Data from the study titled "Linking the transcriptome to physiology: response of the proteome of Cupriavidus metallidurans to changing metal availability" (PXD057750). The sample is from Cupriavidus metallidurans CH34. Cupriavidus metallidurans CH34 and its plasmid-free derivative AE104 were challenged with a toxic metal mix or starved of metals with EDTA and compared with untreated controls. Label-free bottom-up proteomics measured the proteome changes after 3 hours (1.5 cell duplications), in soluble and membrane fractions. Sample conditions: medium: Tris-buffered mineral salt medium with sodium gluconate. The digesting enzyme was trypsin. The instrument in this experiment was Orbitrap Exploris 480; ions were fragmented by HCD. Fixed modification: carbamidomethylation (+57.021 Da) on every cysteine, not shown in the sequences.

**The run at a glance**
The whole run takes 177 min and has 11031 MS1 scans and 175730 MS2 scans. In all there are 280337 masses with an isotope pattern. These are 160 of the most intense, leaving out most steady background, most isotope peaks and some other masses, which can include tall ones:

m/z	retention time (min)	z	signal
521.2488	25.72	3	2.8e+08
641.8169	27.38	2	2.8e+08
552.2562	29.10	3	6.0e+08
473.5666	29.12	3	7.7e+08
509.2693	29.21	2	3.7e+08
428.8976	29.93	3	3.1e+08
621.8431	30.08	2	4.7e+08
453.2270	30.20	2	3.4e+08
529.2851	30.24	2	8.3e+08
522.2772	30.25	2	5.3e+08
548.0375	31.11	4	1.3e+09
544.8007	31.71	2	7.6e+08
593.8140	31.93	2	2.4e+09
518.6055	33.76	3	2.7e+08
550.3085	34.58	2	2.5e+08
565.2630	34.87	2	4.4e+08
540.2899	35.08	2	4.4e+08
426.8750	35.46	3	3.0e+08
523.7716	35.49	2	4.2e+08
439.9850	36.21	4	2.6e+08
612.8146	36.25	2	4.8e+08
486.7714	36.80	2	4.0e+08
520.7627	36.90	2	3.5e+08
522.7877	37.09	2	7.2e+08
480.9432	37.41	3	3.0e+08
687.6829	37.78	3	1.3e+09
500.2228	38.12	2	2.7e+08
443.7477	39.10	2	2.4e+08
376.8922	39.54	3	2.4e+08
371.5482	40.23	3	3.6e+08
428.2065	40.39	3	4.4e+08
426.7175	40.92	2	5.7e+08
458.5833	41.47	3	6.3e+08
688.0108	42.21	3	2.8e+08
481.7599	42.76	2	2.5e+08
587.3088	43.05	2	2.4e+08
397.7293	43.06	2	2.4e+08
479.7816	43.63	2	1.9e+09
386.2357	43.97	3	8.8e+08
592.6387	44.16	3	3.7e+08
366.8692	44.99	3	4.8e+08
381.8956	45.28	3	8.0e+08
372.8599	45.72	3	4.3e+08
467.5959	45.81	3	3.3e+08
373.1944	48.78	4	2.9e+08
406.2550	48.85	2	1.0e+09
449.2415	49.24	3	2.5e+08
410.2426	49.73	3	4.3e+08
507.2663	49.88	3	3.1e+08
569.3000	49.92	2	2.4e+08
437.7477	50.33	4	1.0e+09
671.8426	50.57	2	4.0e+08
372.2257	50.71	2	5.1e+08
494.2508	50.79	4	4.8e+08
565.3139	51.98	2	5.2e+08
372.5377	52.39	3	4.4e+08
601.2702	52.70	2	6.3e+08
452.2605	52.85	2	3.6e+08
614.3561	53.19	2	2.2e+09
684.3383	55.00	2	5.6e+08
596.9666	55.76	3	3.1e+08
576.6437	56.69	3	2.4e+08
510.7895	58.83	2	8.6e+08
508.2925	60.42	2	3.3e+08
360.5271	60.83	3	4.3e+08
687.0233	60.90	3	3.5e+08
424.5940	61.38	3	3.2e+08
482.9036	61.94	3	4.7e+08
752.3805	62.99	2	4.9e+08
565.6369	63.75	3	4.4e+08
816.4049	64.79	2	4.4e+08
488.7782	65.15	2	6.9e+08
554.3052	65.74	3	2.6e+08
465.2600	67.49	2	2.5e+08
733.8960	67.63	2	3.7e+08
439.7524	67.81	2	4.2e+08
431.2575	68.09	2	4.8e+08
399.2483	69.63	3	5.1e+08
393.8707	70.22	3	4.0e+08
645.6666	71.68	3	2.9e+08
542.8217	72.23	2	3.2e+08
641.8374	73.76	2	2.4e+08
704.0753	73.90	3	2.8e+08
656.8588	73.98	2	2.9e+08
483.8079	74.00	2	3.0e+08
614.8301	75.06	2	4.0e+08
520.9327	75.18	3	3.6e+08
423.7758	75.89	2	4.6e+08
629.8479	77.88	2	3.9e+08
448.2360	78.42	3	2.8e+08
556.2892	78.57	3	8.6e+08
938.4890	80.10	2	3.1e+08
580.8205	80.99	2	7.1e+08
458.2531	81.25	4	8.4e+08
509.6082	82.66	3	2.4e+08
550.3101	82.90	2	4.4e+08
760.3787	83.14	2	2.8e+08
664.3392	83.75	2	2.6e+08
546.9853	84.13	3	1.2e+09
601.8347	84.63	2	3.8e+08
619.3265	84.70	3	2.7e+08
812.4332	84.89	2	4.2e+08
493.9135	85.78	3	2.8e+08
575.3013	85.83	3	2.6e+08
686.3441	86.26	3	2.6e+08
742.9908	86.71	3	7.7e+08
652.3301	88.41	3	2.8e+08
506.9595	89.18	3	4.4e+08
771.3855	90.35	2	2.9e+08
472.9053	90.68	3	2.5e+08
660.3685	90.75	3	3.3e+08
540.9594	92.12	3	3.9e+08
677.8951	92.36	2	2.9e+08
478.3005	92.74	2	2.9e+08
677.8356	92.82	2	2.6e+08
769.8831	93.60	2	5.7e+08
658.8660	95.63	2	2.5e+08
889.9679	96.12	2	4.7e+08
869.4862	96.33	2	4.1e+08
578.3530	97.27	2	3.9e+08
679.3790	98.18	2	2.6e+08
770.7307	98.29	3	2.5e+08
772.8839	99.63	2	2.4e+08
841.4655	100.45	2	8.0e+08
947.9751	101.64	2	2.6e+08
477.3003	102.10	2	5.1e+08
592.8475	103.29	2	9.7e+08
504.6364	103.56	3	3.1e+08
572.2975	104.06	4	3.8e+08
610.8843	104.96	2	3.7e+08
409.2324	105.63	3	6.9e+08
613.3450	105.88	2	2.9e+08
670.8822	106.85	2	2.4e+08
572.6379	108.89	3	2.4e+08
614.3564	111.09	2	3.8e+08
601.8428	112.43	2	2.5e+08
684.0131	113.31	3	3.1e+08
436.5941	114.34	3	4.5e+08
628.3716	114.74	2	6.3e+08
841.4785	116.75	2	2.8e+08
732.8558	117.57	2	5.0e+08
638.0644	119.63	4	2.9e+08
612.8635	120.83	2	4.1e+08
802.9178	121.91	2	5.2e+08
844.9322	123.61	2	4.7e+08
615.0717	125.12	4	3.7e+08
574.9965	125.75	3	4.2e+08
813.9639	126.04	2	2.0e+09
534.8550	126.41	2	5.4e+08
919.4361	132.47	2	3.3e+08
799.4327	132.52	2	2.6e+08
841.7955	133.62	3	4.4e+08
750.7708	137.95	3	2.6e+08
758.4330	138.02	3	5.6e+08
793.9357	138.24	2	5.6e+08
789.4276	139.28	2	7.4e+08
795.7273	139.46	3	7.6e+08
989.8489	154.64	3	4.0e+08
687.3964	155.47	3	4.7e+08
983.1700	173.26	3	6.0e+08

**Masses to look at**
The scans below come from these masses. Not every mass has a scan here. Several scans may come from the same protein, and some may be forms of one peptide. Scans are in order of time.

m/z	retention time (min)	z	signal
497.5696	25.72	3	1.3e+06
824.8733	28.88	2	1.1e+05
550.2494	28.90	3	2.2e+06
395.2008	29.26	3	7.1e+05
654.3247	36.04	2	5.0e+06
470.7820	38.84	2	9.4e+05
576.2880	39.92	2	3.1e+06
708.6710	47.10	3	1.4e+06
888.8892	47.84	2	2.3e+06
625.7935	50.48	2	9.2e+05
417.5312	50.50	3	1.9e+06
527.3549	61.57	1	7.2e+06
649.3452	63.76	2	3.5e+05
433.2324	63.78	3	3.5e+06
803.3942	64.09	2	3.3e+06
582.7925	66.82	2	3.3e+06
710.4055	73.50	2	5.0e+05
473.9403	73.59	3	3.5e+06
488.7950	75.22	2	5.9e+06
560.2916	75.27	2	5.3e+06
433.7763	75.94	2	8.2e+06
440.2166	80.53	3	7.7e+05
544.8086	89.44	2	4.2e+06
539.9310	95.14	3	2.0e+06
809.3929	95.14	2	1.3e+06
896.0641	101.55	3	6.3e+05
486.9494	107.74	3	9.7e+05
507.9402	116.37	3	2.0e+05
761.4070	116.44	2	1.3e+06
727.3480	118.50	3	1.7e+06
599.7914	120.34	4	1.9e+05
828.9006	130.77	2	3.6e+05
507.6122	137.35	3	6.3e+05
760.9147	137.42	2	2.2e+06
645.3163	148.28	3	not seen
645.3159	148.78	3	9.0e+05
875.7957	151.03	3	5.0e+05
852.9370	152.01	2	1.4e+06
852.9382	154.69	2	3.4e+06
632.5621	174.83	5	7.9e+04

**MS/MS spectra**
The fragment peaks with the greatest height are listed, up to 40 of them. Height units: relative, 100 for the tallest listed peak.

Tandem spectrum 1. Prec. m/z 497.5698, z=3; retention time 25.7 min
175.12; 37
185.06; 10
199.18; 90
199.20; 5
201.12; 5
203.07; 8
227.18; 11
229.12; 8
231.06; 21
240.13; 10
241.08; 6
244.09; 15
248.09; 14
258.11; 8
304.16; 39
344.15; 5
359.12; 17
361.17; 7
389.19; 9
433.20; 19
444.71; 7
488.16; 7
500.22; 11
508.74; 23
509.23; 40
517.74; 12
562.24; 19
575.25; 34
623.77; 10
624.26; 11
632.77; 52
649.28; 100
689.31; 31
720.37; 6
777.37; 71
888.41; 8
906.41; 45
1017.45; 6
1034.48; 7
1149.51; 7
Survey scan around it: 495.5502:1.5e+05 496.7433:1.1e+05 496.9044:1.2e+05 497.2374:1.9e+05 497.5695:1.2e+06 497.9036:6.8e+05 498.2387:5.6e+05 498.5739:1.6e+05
Assigned peaks: no ion series assigned
Plausible peptides: none found

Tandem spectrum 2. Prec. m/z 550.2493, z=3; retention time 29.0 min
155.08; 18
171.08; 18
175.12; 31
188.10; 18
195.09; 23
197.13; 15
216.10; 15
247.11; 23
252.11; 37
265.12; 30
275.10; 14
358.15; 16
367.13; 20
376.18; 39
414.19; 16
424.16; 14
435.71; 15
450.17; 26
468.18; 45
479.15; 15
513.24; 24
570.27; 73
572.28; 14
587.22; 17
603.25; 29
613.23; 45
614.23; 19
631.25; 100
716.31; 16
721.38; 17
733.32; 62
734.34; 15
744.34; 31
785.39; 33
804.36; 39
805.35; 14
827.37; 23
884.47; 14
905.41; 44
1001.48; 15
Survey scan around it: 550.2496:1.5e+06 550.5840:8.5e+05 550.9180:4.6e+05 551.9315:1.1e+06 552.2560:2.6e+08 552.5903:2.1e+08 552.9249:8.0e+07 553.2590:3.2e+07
Assigned peaks:
195.09	int GH
247.11	int TY-H2O
252.11	b2
265.12	int TY
367.13	b3
376.18	y3
414.19	b7-H2O^2+
424.16	int GHND
450.17	b4-H2O
468.18	b4
513.24	y4
570.27	y5
603.25	a5
613.23	b5-H2O
614.23	b5-NH3
631.25	b5
733.32	y6
744.34	b6
804.36	y7
827.37	b7-H2O
905.41	y8
1001.48	y9-NH3
Plausible peptides:
  HNDTYLTAYGHNDK 0.99
From: Metallopeptidase, M23B subfamily (Rmet_2116, Q1LLI1)

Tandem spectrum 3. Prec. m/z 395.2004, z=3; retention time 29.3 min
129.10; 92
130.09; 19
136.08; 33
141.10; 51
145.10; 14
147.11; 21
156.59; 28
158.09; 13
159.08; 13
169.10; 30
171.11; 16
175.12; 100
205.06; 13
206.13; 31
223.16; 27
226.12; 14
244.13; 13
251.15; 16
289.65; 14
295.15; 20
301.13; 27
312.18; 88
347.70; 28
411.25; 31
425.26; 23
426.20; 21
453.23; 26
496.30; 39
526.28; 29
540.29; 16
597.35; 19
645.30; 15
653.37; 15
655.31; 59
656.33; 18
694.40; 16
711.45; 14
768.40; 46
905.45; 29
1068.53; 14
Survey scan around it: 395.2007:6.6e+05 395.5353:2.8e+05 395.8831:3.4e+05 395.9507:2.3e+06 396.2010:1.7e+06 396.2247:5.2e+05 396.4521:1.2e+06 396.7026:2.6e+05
Assigned peaks:
156.59	y2^2+
158.09	y1-NH3
175.12	y1
205.06	b2
295.15	y2-NH3
312.18	y2
347.70	y6^2+
425.26	y3
426.20	b5-CH4SO
496.30	y4
597.35	y5
694.40	y6
Plausible peptides:
  M(+15.99)GVADPTAIHR 0.99
From: Aminopeptidase N (pepN, Q1LQ14)

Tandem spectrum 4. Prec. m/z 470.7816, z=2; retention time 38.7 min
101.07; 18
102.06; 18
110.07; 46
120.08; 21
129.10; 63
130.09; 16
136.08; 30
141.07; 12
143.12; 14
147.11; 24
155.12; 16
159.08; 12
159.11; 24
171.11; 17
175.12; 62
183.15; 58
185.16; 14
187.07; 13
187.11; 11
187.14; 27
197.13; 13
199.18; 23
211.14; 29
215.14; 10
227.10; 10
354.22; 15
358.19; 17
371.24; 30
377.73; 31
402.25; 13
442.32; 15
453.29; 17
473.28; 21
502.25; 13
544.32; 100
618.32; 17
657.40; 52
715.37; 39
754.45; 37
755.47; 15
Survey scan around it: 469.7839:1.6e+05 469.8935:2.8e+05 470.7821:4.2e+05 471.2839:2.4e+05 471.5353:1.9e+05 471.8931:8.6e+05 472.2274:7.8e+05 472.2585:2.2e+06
Assigned peaks:
101.07	immonium Q
159.11	a2
175.12	y1
187.11	b2
377.73	y7^2+
402.25	y3
473.28	y4
544.32	y5
657.40	y6
754.45	y7
Plausible peptides:
  VSPLAAQVR 0.95
From: Negative regulator of flagellin synthesis (flgM, Q1LGX2)

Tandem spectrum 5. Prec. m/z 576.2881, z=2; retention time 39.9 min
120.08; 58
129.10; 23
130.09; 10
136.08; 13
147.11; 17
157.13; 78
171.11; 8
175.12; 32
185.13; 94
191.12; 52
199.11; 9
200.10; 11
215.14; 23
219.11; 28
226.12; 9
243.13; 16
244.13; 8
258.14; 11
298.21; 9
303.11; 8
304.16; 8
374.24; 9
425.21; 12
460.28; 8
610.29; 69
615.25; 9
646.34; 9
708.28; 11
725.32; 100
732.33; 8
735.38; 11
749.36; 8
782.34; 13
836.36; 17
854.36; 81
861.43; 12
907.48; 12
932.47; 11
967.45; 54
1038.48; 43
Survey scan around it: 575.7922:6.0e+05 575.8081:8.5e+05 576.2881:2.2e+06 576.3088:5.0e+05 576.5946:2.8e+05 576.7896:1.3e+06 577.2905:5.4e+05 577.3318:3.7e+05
Assigned peaks:
136.08	immonium Y
157.13	a2
175.12	y1
185.13	b2
215.14	int LE-CO
243.13	int LE
298.21	b3
425.21	y3
610.29	y5
725.32	y6
836.36	y7-H2O
854.36	y7
967.45	y8
1038.48	y9
Plausible peptides:
  IALEN(+0.98)GQSYR 0.99
From: Metallopeptidase, M23B subfamily (Rmet_2116, Q1LLI1)

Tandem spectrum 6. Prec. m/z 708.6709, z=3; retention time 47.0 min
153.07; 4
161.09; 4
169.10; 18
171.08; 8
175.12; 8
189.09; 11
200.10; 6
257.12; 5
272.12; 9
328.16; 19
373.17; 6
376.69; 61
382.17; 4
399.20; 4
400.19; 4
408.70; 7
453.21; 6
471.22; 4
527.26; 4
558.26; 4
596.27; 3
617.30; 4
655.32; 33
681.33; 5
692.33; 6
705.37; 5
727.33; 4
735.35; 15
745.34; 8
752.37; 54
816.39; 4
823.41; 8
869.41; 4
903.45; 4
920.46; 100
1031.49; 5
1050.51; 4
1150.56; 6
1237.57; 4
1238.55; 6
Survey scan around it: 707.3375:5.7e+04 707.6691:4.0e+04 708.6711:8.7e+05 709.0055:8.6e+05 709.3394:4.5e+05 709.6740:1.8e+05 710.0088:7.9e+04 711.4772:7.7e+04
Assigned peaks:
161.09	a2
169.10	int PA
171.08	b2-H2O
175.12	y1
189.09	b2
200.10	int AQ
257.12	int QQ
272.12	b3-H2O
328.16	y5^2+
376.69	y6^2+
399.20	int AQQA
471.22	b6-H2O
558.26	y4
655.32	y5
681.33	y13-H2O^2+
727.33	b8-H2O
735.35	y6-NH3
745.34	b8
752.37	y6
823.41	y7
869.41	b10-H2O
920.46	y8
1031.49	y9-H2O
1150.56	y10
1237.57	y11
Plausible peptides:
  TSTAGAQQAASTEPAPPGYYR 0.99
From: Metallopeptidase, M23B subfamily (Rmet_2116, Q1LLI1)

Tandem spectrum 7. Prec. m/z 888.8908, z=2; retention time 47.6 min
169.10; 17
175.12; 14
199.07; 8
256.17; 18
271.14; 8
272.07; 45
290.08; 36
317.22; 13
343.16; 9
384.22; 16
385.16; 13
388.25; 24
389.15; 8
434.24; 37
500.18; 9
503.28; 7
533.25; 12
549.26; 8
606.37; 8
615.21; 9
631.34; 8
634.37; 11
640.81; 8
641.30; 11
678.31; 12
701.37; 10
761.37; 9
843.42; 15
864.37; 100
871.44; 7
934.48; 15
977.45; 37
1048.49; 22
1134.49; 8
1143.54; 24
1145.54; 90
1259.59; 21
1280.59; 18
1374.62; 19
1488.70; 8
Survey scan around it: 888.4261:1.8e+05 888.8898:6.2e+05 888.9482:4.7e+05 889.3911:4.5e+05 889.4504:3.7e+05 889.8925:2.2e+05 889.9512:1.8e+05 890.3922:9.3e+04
Assigned peaks:
169.10	int PA
175.12	y1
272.07	b2-H2O
290.08	b2
343.16	int LDN
385.16	b3-H2O
389.15	int CLD
434.24	y4
500.18	b4-H2O
549.26	y5
615.21	b5-NH3
678.31	y6
864.37	y8
977.45	y9
1048.49	y10
1145.54	y11
1259.59	y12
1374.62	y13
Plausible peptides:
  ECLDNPAIGEEDTGTR 0.99
From: HTH-type transcriptional regulator (Rmet_3853, Q1LGK5)

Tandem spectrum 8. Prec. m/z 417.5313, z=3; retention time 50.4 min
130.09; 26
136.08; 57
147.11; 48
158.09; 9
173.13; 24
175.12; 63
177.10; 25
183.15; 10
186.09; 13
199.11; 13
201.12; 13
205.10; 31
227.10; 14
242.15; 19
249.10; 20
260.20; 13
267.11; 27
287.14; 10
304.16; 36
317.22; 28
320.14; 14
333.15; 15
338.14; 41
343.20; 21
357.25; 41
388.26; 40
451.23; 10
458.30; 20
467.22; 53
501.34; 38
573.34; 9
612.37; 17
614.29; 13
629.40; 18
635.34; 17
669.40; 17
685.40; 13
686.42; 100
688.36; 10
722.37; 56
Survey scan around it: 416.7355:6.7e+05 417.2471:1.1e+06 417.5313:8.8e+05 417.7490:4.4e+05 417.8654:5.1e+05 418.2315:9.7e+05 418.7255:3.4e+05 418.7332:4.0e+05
Assigned peaks:
136.08	immonium Y
158.09	y1-NH3
175.12	y1
249.10	b2-H2O
267.11	b2
287.14	y2-NH3
304.16	y2
320.14	b3-H2O
338.14	b3
451.23	b4
467.22	y3
614.29	y4
Plausible peptides:
  EHALADFYER 0.99
From: Aminopeptidase N (pepN, Q1LQ14)

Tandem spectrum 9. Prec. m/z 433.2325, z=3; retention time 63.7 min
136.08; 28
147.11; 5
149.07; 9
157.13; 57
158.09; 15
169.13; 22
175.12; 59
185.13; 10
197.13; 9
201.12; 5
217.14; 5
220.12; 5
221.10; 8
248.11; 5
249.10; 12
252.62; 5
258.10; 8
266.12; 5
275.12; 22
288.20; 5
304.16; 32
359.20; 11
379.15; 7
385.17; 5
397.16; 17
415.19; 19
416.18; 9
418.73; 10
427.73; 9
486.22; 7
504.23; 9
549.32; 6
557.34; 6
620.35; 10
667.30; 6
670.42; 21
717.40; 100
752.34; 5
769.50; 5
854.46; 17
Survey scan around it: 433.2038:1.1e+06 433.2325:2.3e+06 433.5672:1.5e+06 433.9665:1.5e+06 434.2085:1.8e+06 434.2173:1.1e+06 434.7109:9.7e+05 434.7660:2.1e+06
Assigned peaks:
157.13	a2
158.09	y1-NH3
175.12	y1
185.13	b2
266.12	int QH
288.20	y2
359.20	y6^2+
397.16	int MQH
427.73	y7^2+
620.35	y5
717.40	y6
854.46	y7
Plausible peptides:
  ALMQHPAFNLR 0.99
From: Aminopeptidase N (pepN, Q1LQ14)

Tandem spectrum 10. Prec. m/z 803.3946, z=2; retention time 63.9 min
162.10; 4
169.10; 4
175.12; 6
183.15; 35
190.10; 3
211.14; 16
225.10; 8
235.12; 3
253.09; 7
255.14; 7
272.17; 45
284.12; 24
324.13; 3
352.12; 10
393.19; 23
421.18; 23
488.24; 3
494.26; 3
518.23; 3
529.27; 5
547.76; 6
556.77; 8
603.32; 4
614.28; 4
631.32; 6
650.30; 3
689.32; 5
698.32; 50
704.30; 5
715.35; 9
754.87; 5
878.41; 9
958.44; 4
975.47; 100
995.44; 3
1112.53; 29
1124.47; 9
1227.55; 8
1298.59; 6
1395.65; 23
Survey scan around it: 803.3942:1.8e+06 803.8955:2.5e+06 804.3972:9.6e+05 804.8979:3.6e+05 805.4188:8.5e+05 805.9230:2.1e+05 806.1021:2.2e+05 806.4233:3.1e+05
Assigned peaks: no ion series assigned
Plausible peptides: unknown

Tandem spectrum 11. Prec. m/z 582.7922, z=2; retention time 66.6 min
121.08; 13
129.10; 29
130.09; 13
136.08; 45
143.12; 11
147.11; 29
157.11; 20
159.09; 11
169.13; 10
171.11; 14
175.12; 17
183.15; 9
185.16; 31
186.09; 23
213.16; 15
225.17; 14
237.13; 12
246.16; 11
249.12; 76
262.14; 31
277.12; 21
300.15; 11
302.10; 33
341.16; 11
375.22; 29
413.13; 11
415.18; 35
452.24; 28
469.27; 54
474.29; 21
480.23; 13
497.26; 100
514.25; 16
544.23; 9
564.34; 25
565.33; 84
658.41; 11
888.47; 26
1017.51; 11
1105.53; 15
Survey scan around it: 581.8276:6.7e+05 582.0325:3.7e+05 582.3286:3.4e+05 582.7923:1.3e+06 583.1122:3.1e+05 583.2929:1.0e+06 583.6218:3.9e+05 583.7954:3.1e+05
Assigned peaks:
129.10	y1-H2O
130.09	y1-NH3
147.11	y1
249.12	a2
262.14	y2
277.12	b2
300.15	int DAL
302.10	int DDA
375.22	y3
415.18	int DDAL
474.29	y4
658.41	y6
888.47	y8
1017.51	y9
Plausible peptides:
  FEDDALVIDK 0.99
From: Aminopeptidase N (pepN, Q1LQ14)

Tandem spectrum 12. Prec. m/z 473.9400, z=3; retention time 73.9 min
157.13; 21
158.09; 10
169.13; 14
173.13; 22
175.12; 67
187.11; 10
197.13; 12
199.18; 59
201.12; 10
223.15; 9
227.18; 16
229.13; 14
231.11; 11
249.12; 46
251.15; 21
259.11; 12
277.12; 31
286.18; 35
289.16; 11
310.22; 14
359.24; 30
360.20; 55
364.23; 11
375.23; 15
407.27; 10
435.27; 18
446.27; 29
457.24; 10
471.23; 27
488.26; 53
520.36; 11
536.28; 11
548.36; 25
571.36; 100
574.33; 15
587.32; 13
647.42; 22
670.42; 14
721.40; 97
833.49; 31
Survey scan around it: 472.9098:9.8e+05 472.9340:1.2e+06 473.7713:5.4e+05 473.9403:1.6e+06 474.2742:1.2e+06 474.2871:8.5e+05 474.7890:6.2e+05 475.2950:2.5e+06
Assigned peaks:
157.13	a2
158.09	y1-NH3
175.12	y1
289.16	y2
360.20	y3
364.23	int LLH
407.27	a4
435.27	b4
471.23	y4-NH3
488.26	y4
520.36	a5
548.36	b5
587.32	y5
647.42	b6
833.49	b8
Plausible peptides:
  ALLHLVADVQANR 0.99
From: Aminopeptidase N (pepN, Q1LQ14)
Further peaks fit a co-eluting peptide: LIFQSIAR (2+, m/z 474.29): b2 227.18, y3 359.24, y4 446.27, y5 574.33, y6 721.40

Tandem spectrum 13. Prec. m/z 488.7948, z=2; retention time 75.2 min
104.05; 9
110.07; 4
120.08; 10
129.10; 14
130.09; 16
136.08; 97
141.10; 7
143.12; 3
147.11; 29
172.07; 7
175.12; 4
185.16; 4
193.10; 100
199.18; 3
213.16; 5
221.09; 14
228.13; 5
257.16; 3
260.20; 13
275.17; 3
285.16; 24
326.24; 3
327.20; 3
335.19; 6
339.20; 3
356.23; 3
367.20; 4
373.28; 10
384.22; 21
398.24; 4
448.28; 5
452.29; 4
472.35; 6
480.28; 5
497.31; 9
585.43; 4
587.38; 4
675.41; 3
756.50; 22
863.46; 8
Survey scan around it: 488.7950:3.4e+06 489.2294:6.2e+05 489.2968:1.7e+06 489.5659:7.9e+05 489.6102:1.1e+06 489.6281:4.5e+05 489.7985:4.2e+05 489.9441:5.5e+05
Assigned peaks:
129.10	y1-H2O
130.09	y1-NH3
136.08	immonium Y
147.11	y1
172.07	int GN
185.16	int LV-CO
193.10	a2
213.16	int LV
221.09	b2
228.13	int NL
260.20	y2
285.16	int GNL
326.24	int LVI
327.20	int NLV
373.28	y3
384.22	int GNLV
472.35	y4
480.28	parent-NH3^2+
585.43	y5
756.50	y7
Plausible peptides:
  GYGNLVIIK 0.99
From: Metallopeptidase, M23B subfamily (Rmet_2116, Q1LLI1)
Further peaks fit a co-eluting peptide: LGMNIISTK (2+, m/z 488.78): y3 335.19, y4 448.28, y6 675.41, y8 863.46

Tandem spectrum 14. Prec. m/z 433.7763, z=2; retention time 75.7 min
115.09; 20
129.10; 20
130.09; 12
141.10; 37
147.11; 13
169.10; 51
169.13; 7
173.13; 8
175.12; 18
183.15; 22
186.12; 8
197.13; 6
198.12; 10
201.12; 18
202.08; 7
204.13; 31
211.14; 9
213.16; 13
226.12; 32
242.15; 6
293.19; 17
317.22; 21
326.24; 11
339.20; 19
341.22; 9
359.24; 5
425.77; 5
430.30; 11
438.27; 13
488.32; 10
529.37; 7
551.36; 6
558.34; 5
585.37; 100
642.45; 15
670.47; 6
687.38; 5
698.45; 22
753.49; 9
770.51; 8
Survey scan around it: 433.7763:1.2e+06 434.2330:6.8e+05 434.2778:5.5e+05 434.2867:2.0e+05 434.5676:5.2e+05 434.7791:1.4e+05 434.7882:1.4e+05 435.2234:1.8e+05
Assigned peaks:
141.10	a2
169.10	b2
173.13	int SL-CO
175.12	y1
183.15	int PL-CO
201.12	int SL
211.14	int PL
293.19	y5^2+
341.22	y6-NH3^2+
488.32	y4
585.37	y5
698.45	y6
Plausible peptides:
  APLPSLLR 0.99
From: Aminopeptidase N (pepN, Q1LQ14)

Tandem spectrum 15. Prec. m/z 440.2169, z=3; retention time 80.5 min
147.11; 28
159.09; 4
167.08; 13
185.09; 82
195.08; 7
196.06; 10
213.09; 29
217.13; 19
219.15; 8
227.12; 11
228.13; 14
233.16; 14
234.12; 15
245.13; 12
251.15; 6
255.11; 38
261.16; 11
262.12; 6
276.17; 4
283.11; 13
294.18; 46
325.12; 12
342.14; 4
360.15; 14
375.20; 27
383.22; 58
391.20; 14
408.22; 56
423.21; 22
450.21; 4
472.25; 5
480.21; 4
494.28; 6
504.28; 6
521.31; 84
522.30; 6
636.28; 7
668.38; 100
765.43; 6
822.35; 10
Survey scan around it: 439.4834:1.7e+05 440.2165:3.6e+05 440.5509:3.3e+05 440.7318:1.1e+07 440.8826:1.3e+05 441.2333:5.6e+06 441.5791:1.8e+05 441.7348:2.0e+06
Assigned peaks:
159.09	immonium W
219.15	a2
245.13	y2-NH3
450.21	y4
480.21	y8^2+
636.28	y6
822.35	y7
Plausible peptides:
  FVLHWGEMGSR 0.90
From: HTH-type transcriptional regulator (Rmet_3853, Q1LGK5)
Further peaks fit a co-eluting peptide: DPFLNFK (2+, m/z 440.73): y1 147.11, b2 213.09, y2 294.18, b3 360.15, y3 408.22, y4 521.31, y5 668.38, y6 765.43

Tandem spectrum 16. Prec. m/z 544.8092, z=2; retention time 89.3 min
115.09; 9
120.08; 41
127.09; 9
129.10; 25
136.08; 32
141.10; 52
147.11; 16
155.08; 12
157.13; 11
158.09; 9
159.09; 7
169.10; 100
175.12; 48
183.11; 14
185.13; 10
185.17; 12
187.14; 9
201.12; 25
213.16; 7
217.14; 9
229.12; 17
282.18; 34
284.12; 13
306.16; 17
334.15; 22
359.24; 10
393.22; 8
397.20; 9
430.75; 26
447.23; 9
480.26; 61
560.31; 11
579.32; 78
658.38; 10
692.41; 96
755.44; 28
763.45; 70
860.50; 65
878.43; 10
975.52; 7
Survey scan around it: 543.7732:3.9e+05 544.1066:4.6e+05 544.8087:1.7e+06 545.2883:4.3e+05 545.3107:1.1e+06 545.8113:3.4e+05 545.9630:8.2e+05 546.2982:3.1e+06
Assigned peaks:
120.08	immonium F
141.10	int PA-CO
157.13	int AL-CO
158.09	y1-NH3
169.10	int PA
175.12	y1
185.13	int AL
185.17	int LV-CO
201.12	a2
213.16	int LV
229.12	b2
282.18	int PAL
284.12	int DPA
393.22	y3
397.20	b4
430.75	y8^2+
480.26	y4
579.32	y5
692.41	y6
763.45	y7
860.50	y8
975.52	y9
Plausible peptides:
  LDPALVSAFR 0.99
From: Aminopeptidase N (pepN, Q1LQ14)

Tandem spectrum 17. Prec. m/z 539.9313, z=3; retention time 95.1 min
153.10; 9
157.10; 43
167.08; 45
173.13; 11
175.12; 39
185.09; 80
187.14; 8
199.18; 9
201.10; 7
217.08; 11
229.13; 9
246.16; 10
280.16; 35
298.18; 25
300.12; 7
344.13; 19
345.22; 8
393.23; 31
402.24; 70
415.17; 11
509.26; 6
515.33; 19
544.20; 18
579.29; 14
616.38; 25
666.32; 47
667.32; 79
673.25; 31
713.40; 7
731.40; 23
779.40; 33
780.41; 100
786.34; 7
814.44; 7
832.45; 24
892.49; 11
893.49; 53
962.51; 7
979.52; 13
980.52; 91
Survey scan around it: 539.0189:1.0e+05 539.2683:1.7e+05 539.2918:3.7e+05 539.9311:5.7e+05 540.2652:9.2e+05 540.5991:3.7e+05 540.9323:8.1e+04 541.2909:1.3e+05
Assigned peaks:
175.12	y1
201.10	a2
229.13	y2-NH3
246.16	y2
344.13	b3
345.22	y3
402.24	y4
415.17	b4
515.33	y5
544.20	b5
616.38	y6
673.25	b6
713.40	y7-H2O
731.40	y7
786.34	b7
814.44	y8-H2O
832.45	y8
Plausible peptides:
  PMDAEEITDTLGVAR 0.99
From: HTH-type transcriptional regulator (Rmet_3853, Q1LGK5)

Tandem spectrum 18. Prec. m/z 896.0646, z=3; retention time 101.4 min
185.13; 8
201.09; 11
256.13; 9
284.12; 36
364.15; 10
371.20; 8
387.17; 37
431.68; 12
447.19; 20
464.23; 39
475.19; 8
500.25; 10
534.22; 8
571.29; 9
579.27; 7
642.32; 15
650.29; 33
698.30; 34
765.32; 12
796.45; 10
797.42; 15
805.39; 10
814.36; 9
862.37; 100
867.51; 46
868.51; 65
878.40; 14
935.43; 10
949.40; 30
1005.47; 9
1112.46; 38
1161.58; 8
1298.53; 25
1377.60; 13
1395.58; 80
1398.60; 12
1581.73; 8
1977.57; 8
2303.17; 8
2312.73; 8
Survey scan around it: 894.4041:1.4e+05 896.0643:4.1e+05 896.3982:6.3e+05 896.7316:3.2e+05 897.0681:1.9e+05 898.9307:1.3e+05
Assigned peaks:
185.13	int LA
201.09	b2
284.12	int PGE
364.15	int AYE
371.20	int WLA
387.17	b3
431.68	y8^2+
447.19	int PGEY
464.23	y4
500.25	b4
534.22	int PGEYS
571.29	b5
579.27	y5
642.32	b6
650.29	y6
698.30	y13^2+
765.32	y7
805.39	b7
862.37	y8
949.40	y9
1005.47	b9
1112.46	y10
1298.53	y12
1377.60	y13-H2O
1395.58	y13
Plausible peptides:
  AEWLAAYEANATPGEYSPDADSMAR 0.99
From: Aminopeptidase N (pepN, Q1LQ14)

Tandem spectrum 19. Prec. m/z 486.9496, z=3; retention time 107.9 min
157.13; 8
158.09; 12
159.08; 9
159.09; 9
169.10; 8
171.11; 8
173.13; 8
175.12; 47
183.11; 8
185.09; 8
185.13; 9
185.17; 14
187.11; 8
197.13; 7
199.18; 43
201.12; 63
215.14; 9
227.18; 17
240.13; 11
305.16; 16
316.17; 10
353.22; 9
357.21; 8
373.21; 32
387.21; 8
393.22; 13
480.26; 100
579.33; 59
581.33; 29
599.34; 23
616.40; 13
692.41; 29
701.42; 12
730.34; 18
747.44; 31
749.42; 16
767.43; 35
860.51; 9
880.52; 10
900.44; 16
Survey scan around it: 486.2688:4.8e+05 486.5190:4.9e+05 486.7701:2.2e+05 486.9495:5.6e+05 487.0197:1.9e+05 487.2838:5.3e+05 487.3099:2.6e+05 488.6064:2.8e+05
Against scan 16, this peptide measures about 370.22 Da heavier. Shared peaks include that scan's y1, y3, y4, y5, y6 and y8. Shifted by that mass: scan 16's b2 to 599.34 (b5 here), b4 to 767.43 (b7 here).
Assigned peaks:
157.13	int AL-CO
158.09	y1-NH3
159.08	int SA
169.10	int PA
175.12	y1
185.13	int AL
187.11	int VS
215.14	a2
305.16	y2-NH3
353.22	b3-H2O
357.21	int KLD
393.22	y3
480.26	y4
579.33	y5
581.33	b5-H2O
599.34	b5
692.41	y6
749.42	b7-H2O
767.43	b7
860.51	y8
880.52	b8
Plausible peptides:
  ELKLDPALVSAFR 0.99
From: Aminopeptidase N (pepN, Q1LQ14)

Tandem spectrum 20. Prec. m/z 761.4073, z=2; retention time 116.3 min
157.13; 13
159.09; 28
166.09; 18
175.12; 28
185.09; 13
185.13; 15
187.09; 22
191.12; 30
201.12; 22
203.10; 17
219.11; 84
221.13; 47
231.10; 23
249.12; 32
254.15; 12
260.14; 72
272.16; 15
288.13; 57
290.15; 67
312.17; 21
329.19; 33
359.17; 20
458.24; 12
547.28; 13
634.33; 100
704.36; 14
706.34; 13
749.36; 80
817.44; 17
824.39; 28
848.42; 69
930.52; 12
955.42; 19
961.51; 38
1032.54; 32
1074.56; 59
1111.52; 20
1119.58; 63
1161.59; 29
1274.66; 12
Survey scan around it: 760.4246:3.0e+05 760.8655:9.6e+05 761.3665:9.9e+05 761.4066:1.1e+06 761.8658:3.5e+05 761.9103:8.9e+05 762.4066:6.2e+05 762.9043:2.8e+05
Assigned peaks:
157.13	int AL-CO
175.12	y1
185.13	int AL
191.12	a2
201.12	int LS
219.11	b2
254.15	int ALS-H2O
272.16	int ALS
290.15	b3
312.17	y3-NH3
329.19	y3
634.33	y6
749.36	y7
848.42	y8
961.51	y9
1032.54	y10
1119.58	y11
Plausible peptides:
  FAALSALVN(+0.98)SFAPGR 0.99
From: Aminopeptidase N (pepN, Q1LQ14)

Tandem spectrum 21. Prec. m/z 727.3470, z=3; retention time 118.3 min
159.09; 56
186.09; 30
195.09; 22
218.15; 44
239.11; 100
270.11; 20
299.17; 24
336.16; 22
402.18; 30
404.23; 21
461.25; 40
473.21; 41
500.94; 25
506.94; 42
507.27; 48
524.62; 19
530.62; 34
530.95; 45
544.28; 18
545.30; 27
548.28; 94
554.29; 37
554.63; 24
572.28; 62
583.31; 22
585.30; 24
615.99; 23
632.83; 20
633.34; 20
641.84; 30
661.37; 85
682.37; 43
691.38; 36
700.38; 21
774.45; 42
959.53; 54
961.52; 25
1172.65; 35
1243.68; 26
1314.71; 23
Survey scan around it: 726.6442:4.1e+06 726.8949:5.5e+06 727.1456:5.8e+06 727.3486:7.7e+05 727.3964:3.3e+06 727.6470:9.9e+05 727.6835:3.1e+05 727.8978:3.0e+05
Assigned peaks:
299.17	b3
545.30	y5
Plausible peptides:
  NLALGYLADSGDADMQALADR 0.60
From: Aminopeptidase N (pepN, Q1LQ14), if the peptide is right

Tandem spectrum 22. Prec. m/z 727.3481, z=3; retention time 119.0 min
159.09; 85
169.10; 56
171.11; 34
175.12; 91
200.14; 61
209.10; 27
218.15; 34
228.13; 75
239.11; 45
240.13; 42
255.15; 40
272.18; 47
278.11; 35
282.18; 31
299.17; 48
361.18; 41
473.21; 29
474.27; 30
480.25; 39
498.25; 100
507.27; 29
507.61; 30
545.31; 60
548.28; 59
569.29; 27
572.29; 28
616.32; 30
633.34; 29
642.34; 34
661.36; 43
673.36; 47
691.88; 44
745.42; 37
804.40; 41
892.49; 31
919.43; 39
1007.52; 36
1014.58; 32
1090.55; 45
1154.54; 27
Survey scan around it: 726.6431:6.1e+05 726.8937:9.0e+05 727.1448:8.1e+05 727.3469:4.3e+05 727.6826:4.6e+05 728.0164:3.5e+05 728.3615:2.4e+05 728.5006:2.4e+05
Assigned peaks:
175.12	y1
200.14	a2
228.13	b2
299.17	b3
361.18	y3
474.27	y4
545.31	y5
673.36	y6
745.42	b7
804.40	y7
919.43	y8
Plausible peptides:
  NLALGYLADSGDADMQALADR 0.99
From: Aminopeptidase N (pepN, Q1LQ14)

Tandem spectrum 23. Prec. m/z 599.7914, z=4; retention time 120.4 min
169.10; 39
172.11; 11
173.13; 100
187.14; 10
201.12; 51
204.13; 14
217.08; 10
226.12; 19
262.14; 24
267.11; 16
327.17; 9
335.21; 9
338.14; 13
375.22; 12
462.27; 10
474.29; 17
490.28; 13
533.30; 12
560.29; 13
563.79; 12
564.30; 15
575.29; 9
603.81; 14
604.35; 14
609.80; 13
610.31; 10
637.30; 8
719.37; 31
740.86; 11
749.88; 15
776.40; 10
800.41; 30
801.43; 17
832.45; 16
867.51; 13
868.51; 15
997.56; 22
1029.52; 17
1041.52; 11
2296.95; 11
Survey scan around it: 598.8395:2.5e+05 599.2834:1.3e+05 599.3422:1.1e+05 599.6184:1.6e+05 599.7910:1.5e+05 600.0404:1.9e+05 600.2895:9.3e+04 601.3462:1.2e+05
Relative to scan 11, the neutral mass is about 1231.57 Da heavier. Shared peaks include that scan's y2, y3 and y4.
Assigned peaks:
226.12	b4^2+
262.14	y2
267.11	b2
338.14	b3
375.22	y3
474.29	y4
637.30	b6
Plausible peptides:
  EHALADFYERFEDDALVIDK 0.90
From: Aminopeptidase N (pepN, Q1LQ14)

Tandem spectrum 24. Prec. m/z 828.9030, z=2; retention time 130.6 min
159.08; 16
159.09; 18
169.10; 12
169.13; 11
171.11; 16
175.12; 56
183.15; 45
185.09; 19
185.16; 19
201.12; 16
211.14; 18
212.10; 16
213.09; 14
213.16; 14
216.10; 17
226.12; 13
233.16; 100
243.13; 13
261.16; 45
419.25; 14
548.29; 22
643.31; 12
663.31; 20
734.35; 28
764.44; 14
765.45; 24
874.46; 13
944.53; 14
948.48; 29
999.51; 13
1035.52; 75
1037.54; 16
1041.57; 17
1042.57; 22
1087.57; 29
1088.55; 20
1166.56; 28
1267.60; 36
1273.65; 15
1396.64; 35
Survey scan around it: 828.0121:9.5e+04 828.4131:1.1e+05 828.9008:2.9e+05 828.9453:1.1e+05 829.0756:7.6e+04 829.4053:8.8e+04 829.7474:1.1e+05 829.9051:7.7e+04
Assigned peaks:
175.12	y1
233.16	a2
243.13	int IE
261.16	b2
419.25	y3
548.29	y4
663.31	y5
734.35	y6
948.48	y8
1035.52	y9
1166.56	y10
1267.60	y11
1396.64	y12
Plausible peptides:
  FIETMSTLADEMLR 0.99
From: HTH-type transcriptional regulator (Rmet_3853, Q1LGK5)

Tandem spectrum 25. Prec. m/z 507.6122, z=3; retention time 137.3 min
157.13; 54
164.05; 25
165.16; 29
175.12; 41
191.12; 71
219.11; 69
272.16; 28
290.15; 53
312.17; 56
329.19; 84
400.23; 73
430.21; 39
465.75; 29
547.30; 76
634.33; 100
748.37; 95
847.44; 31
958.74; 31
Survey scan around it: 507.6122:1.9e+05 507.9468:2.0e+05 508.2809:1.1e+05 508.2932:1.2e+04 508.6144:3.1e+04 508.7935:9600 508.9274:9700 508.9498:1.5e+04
Compared with scan 20, the neutral mass is about 0.99 Da lighter. Recurring here: that scan's b2, b3, y1, y3 and y6. Moved by the same mass: scan 20's y7 to 748.37, y8 to 847.44.
Assigned peaks:
175.12	y1
191.12	a2
219.11	b2
272.16	int ALS
290.15	b3
312.17	y3-NH3
329.19	y3
400.23	y4
547.30	y5
634.33	y6
748.37	y7
847.44	y8
Plausible peptides:
  FAALSALVNSFAPGR 0.99
From: Aminopeptidase N (pepN, Q1LQ14)

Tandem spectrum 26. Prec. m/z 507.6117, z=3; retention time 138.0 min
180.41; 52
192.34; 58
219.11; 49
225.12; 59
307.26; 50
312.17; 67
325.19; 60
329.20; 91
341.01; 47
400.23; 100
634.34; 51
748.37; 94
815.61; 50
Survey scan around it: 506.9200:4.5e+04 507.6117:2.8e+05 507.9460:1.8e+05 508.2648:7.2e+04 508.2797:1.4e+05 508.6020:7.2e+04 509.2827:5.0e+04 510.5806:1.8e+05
Same precursor as scan 25. Shared peaks include scan 25's b2, y3, y4, y6 and y7.
Assigned peaks:
219.11	b2
312.17	y3-NH3
329.20	y3
400.23	y4
634.34	y6
748.37	y7
Plausible peptides:
  FAALSALVNSFAPGR 0.90
From: Aminopeptidase N (pepN, Q1LQ14)

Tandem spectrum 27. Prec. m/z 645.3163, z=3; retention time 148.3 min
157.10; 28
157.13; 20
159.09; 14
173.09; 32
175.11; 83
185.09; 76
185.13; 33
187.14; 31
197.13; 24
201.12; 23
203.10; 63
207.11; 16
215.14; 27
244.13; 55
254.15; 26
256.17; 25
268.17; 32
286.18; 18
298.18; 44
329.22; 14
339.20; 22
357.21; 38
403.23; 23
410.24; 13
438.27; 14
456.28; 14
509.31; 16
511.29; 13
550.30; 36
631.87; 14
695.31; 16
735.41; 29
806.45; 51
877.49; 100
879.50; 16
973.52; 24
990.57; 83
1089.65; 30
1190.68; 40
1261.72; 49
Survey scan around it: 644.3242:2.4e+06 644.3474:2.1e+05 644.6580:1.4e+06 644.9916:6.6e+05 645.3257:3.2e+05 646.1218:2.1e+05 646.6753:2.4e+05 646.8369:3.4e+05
Assigned peaks:
159.09	immonium W
695.31	b5
Plausible peptides:
  RDFFETSTDIWELFK 0.60
From: HTH-type transcriptional regulator (Rmet_3853, Q1LGK5), if the peptide is right

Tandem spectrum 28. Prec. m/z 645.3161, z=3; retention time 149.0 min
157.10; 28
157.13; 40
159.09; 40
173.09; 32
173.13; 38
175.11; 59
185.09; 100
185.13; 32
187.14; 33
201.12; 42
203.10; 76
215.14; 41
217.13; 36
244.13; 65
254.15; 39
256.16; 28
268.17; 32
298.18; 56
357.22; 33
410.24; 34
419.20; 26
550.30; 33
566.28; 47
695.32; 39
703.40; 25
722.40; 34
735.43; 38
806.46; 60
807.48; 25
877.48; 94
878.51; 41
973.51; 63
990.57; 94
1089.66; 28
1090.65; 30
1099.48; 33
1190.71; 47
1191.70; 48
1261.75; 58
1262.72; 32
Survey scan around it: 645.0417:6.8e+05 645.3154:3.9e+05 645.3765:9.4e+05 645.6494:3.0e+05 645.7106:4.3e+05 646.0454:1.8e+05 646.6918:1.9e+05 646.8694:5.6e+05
Assigned peaks:
159.09	immonium W
566.28	b4
695.32	b5
722.40	y5
1099.48	b9
Plausible peptides:
  RDFFETSTDIWELFK 0.90
From: HTH-type transcriptional regulator (Rmet_3853, Q1LGK5)

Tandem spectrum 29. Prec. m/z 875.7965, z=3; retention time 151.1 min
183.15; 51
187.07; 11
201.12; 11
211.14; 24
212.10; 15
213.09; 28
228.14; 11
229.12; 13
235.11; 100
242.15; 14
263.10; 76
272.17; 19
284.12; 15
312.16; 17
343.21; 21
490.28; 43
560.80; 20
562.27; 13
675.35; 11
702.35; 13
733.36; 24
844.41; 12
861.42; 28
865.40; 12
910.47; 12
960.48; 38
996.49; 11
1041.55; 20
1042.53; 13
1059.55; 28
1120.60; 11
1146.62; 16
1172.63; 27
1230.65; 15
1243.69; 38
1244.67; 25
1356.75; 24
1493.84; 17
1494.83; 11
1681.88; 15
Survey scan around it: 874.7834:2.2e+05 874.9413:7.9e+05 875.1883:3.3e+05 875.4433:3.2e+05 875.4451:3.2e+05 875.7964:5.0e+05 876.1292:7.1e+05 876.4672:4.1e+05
Assigned peaks:
183.15	int PI-CO
201.12	int IS
211.14	int PI
235.11	a2
263.10	b2
343.21	y3
490.28	y4
733.36	y6
861.42	y7
960.48	y8
1041.55	y19^2+
1042.53	y9-NH3
1059.55	y9
1146.62	y21^2+
1172.63	y10
1243.69	y11
1356.75	y12
1493.84	y13
1681.88	y15
Plausible peptides:
  DFAPISELATSHLALVVQQDFPAR 0.99
From: Extra-cytoplasmic solute receptor protein (bug, Q1LAZ3)

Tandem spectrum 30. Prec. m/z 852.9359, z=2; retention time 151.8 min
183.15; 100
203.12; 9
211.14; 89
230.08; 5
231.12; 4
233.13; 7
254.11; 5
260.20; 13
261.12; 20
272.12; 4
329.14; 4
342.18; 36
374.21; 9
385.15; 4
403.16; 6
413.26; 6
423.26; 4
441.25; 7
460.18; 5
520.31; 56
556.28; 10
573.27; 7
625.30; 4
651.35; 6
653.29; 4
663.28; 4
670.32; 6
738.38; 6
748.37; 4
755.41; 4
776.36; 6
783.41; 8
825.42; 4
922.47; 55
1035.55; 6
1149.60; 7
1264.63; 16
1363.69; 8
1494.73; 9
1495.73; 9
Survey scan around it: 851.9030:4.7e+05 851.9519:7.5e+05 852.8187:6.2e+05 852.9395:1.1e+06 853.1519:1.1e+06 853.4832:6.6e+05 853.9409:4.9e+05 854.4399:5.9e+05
Assigned peaks:
738.38	y13^2+
Plausible peptides:
  TQDDKGISRGPFDIR 0.30

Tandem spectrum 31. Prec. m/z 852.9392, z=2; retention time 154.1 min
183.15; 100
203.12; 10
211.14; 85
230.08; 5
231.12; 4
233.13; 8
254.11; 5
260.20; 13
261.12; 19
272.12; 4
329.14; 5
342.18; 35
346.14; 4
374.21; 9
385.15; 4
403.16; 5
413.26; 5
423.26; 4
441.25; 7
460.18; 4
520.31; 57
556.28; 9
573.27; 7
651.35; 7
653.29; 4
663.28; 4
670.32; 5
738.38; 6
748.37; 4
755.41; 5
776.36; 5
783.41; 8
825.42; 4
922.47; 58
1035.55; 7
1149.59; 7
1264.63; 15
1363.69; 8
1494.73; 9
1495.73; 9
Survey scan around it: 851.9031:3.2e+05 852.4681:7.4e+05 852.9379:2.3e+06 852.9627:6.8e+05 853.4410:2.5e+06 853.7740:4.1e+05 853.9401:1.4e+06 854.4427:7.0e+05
Assigned peaks:
738.38	y13^2+
Plausible peptides:
  TQDDKGISRGPFDIR 0.30

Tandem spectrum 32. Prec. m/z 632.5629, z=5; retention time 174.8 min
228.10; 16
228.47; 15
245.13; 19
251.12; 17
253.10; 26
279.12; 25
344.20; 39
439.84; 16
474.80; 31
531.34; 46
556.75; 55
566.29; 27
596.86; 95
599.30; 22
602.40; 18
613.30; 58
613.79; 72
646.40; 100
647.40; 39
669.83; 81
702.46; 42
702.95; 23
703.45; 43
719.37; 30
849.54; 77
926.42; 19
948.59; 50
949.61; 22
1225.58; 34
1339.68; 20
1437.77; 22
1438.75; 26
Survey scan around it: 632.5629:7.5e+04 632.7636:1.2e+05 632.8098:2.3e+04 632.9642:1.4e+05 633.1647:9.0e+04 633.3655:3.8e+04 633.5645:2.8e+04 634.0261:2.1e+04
Assigned peaks: no ion series assigned
Plausible peptides: no reliable match

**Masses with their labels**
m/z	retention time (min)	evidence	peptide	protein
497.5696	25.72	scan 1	unknown	-
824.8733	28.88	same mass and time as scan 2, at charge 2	HNDTYLTAYGHNDK	Metallopeptidase, M23B subfamily (Q1LLI1)
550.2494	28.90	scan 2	HNDTYLTAYGHNDK	Metallopeptidase, M23B subfamily (Q1LLI1)
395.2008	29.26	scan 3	M(+15.99)GVADPTAIHR	pepN
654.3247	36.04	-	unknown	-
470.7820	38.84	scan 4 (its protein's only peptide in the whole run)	VSPLAAQVR	flgM (rests on one peptide)
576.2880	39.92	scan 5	IALEN(+0.98)GQSYR	Metallopeptidase, M23B subfamily (Q1LLI1)
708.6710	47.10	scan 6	TSTAGAQQAASTEPAPPGYYR	Metallopeptidase, M23B subfamily (Q1LLI1)
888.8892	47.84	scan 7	ECLDNPAIGEEDTGTR	HTH-type transcriptional regulator (Q1LGK5)
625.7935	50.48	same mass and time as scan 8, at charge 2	EHALADFYER	pepN
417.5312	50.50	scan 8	EHALADFYER	pepN
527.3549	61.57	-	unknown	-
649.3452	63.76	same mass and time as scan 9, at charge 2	ALMQHPAFNLR	pepN
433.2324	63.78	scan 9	ALMQHPAFNLR	pepN
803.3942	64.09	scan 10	unknown	-
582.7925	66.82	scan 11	FEDDALVIDK	pepN
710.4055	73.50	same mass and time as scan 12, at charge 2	ALLHLVADVQANR	pepN
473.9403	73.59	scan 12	ALLHLVADVQANR	pepN
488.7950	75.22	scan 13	GYGNLVIIK	Metallopeptidase, M23B subfamily (Q1LLI1)
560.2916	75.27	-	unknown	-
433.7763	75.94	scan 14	APLPSLLR	pepN
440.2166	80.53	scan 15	FVLHWGEMGSR	HTH-type transcriptional regulator (Q1LGK5)
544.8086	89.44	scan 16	LDPALVSAFR	pepN
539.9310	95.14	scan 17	PMDAEEITDTLGVAR	HTH-type transcriptional regulator (Q1LGK5)
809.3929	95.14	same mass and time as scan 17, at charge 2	PMDAEEITDTLGVAR	HTH-type transcriptional regulator (Q1LGK5)
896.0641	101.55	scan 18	AEWLAAYEANATPGEYSPDADSMAR	pepN
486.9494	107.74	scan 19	ELKLDPALVSAFR	pepN
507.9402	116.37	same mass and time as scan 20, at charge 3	FAALSALVN(+0.98)SFAPGR	pepN
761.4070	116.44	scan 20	FAALSALVN(+0.98)SFAPGR	pepN
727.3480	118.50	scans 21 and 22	NLALGYLADSGDADMQALADR	pepN
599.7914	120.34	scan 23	EHALADFYERFEDDALVIDK	pepN
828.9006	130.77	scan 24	FIETMSTLADEMLR	HTH-type transcriptional regulator (Q1LGK5)
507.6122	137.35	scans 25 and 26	FAALSALVNSFAPGR	pepN
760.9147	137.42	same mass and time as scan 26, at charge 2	FAALSALVNSFAPGR	pepN
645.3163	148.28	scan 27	RDFFETSTDIWELFK (uncertain)	HTH-type transcriptional regulator (Q1LGK5), if the peptide is right
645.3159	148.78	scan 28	RDFFETSTDIWELFK	HTH-type transcriptional regulator (Q1LGK5)
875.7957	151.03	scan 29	DFAPISELATSHLALVVQQDFPAR	bug
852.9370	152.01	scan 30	TQDDKGISRGPFDIR (only a guess)	-
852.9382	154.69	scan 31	TQDDKGISRGPFDIR (only a guess)	-
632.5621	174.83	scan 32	unknown	-

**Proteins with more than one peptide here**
- Scans 2, 5, 6 and 13: 4 peptides of Metallopeptidase, M23B subfamily (Rmet_2116, Q1LLI1). These scans cover residues 42-62, 72-81 and 225-247 of its 295 residues.
- Scans 3, 8, 9, 11, 12, 14, 16, 18, 19, 20, 22, 23, 25 and 26: 12 peptides of Aminopeptidase N (pepN, Q1LQ14). These scans cover residues 545-552, 593-618, 647-657, 672-696, 701-721, 733-767 and 793-803 of its 897 residues. Scan 21 may belong here too.
- Scans 7, 15, 17, 24 and 28: 5 peptides of HTH-type transcriptional regulator (Rmet_3853, Q1LGK5). These scans cover residues 16-26, 46-60, 86-100, 120-135 and 144-157 of its 181 residues. Scan 27 may belong here too.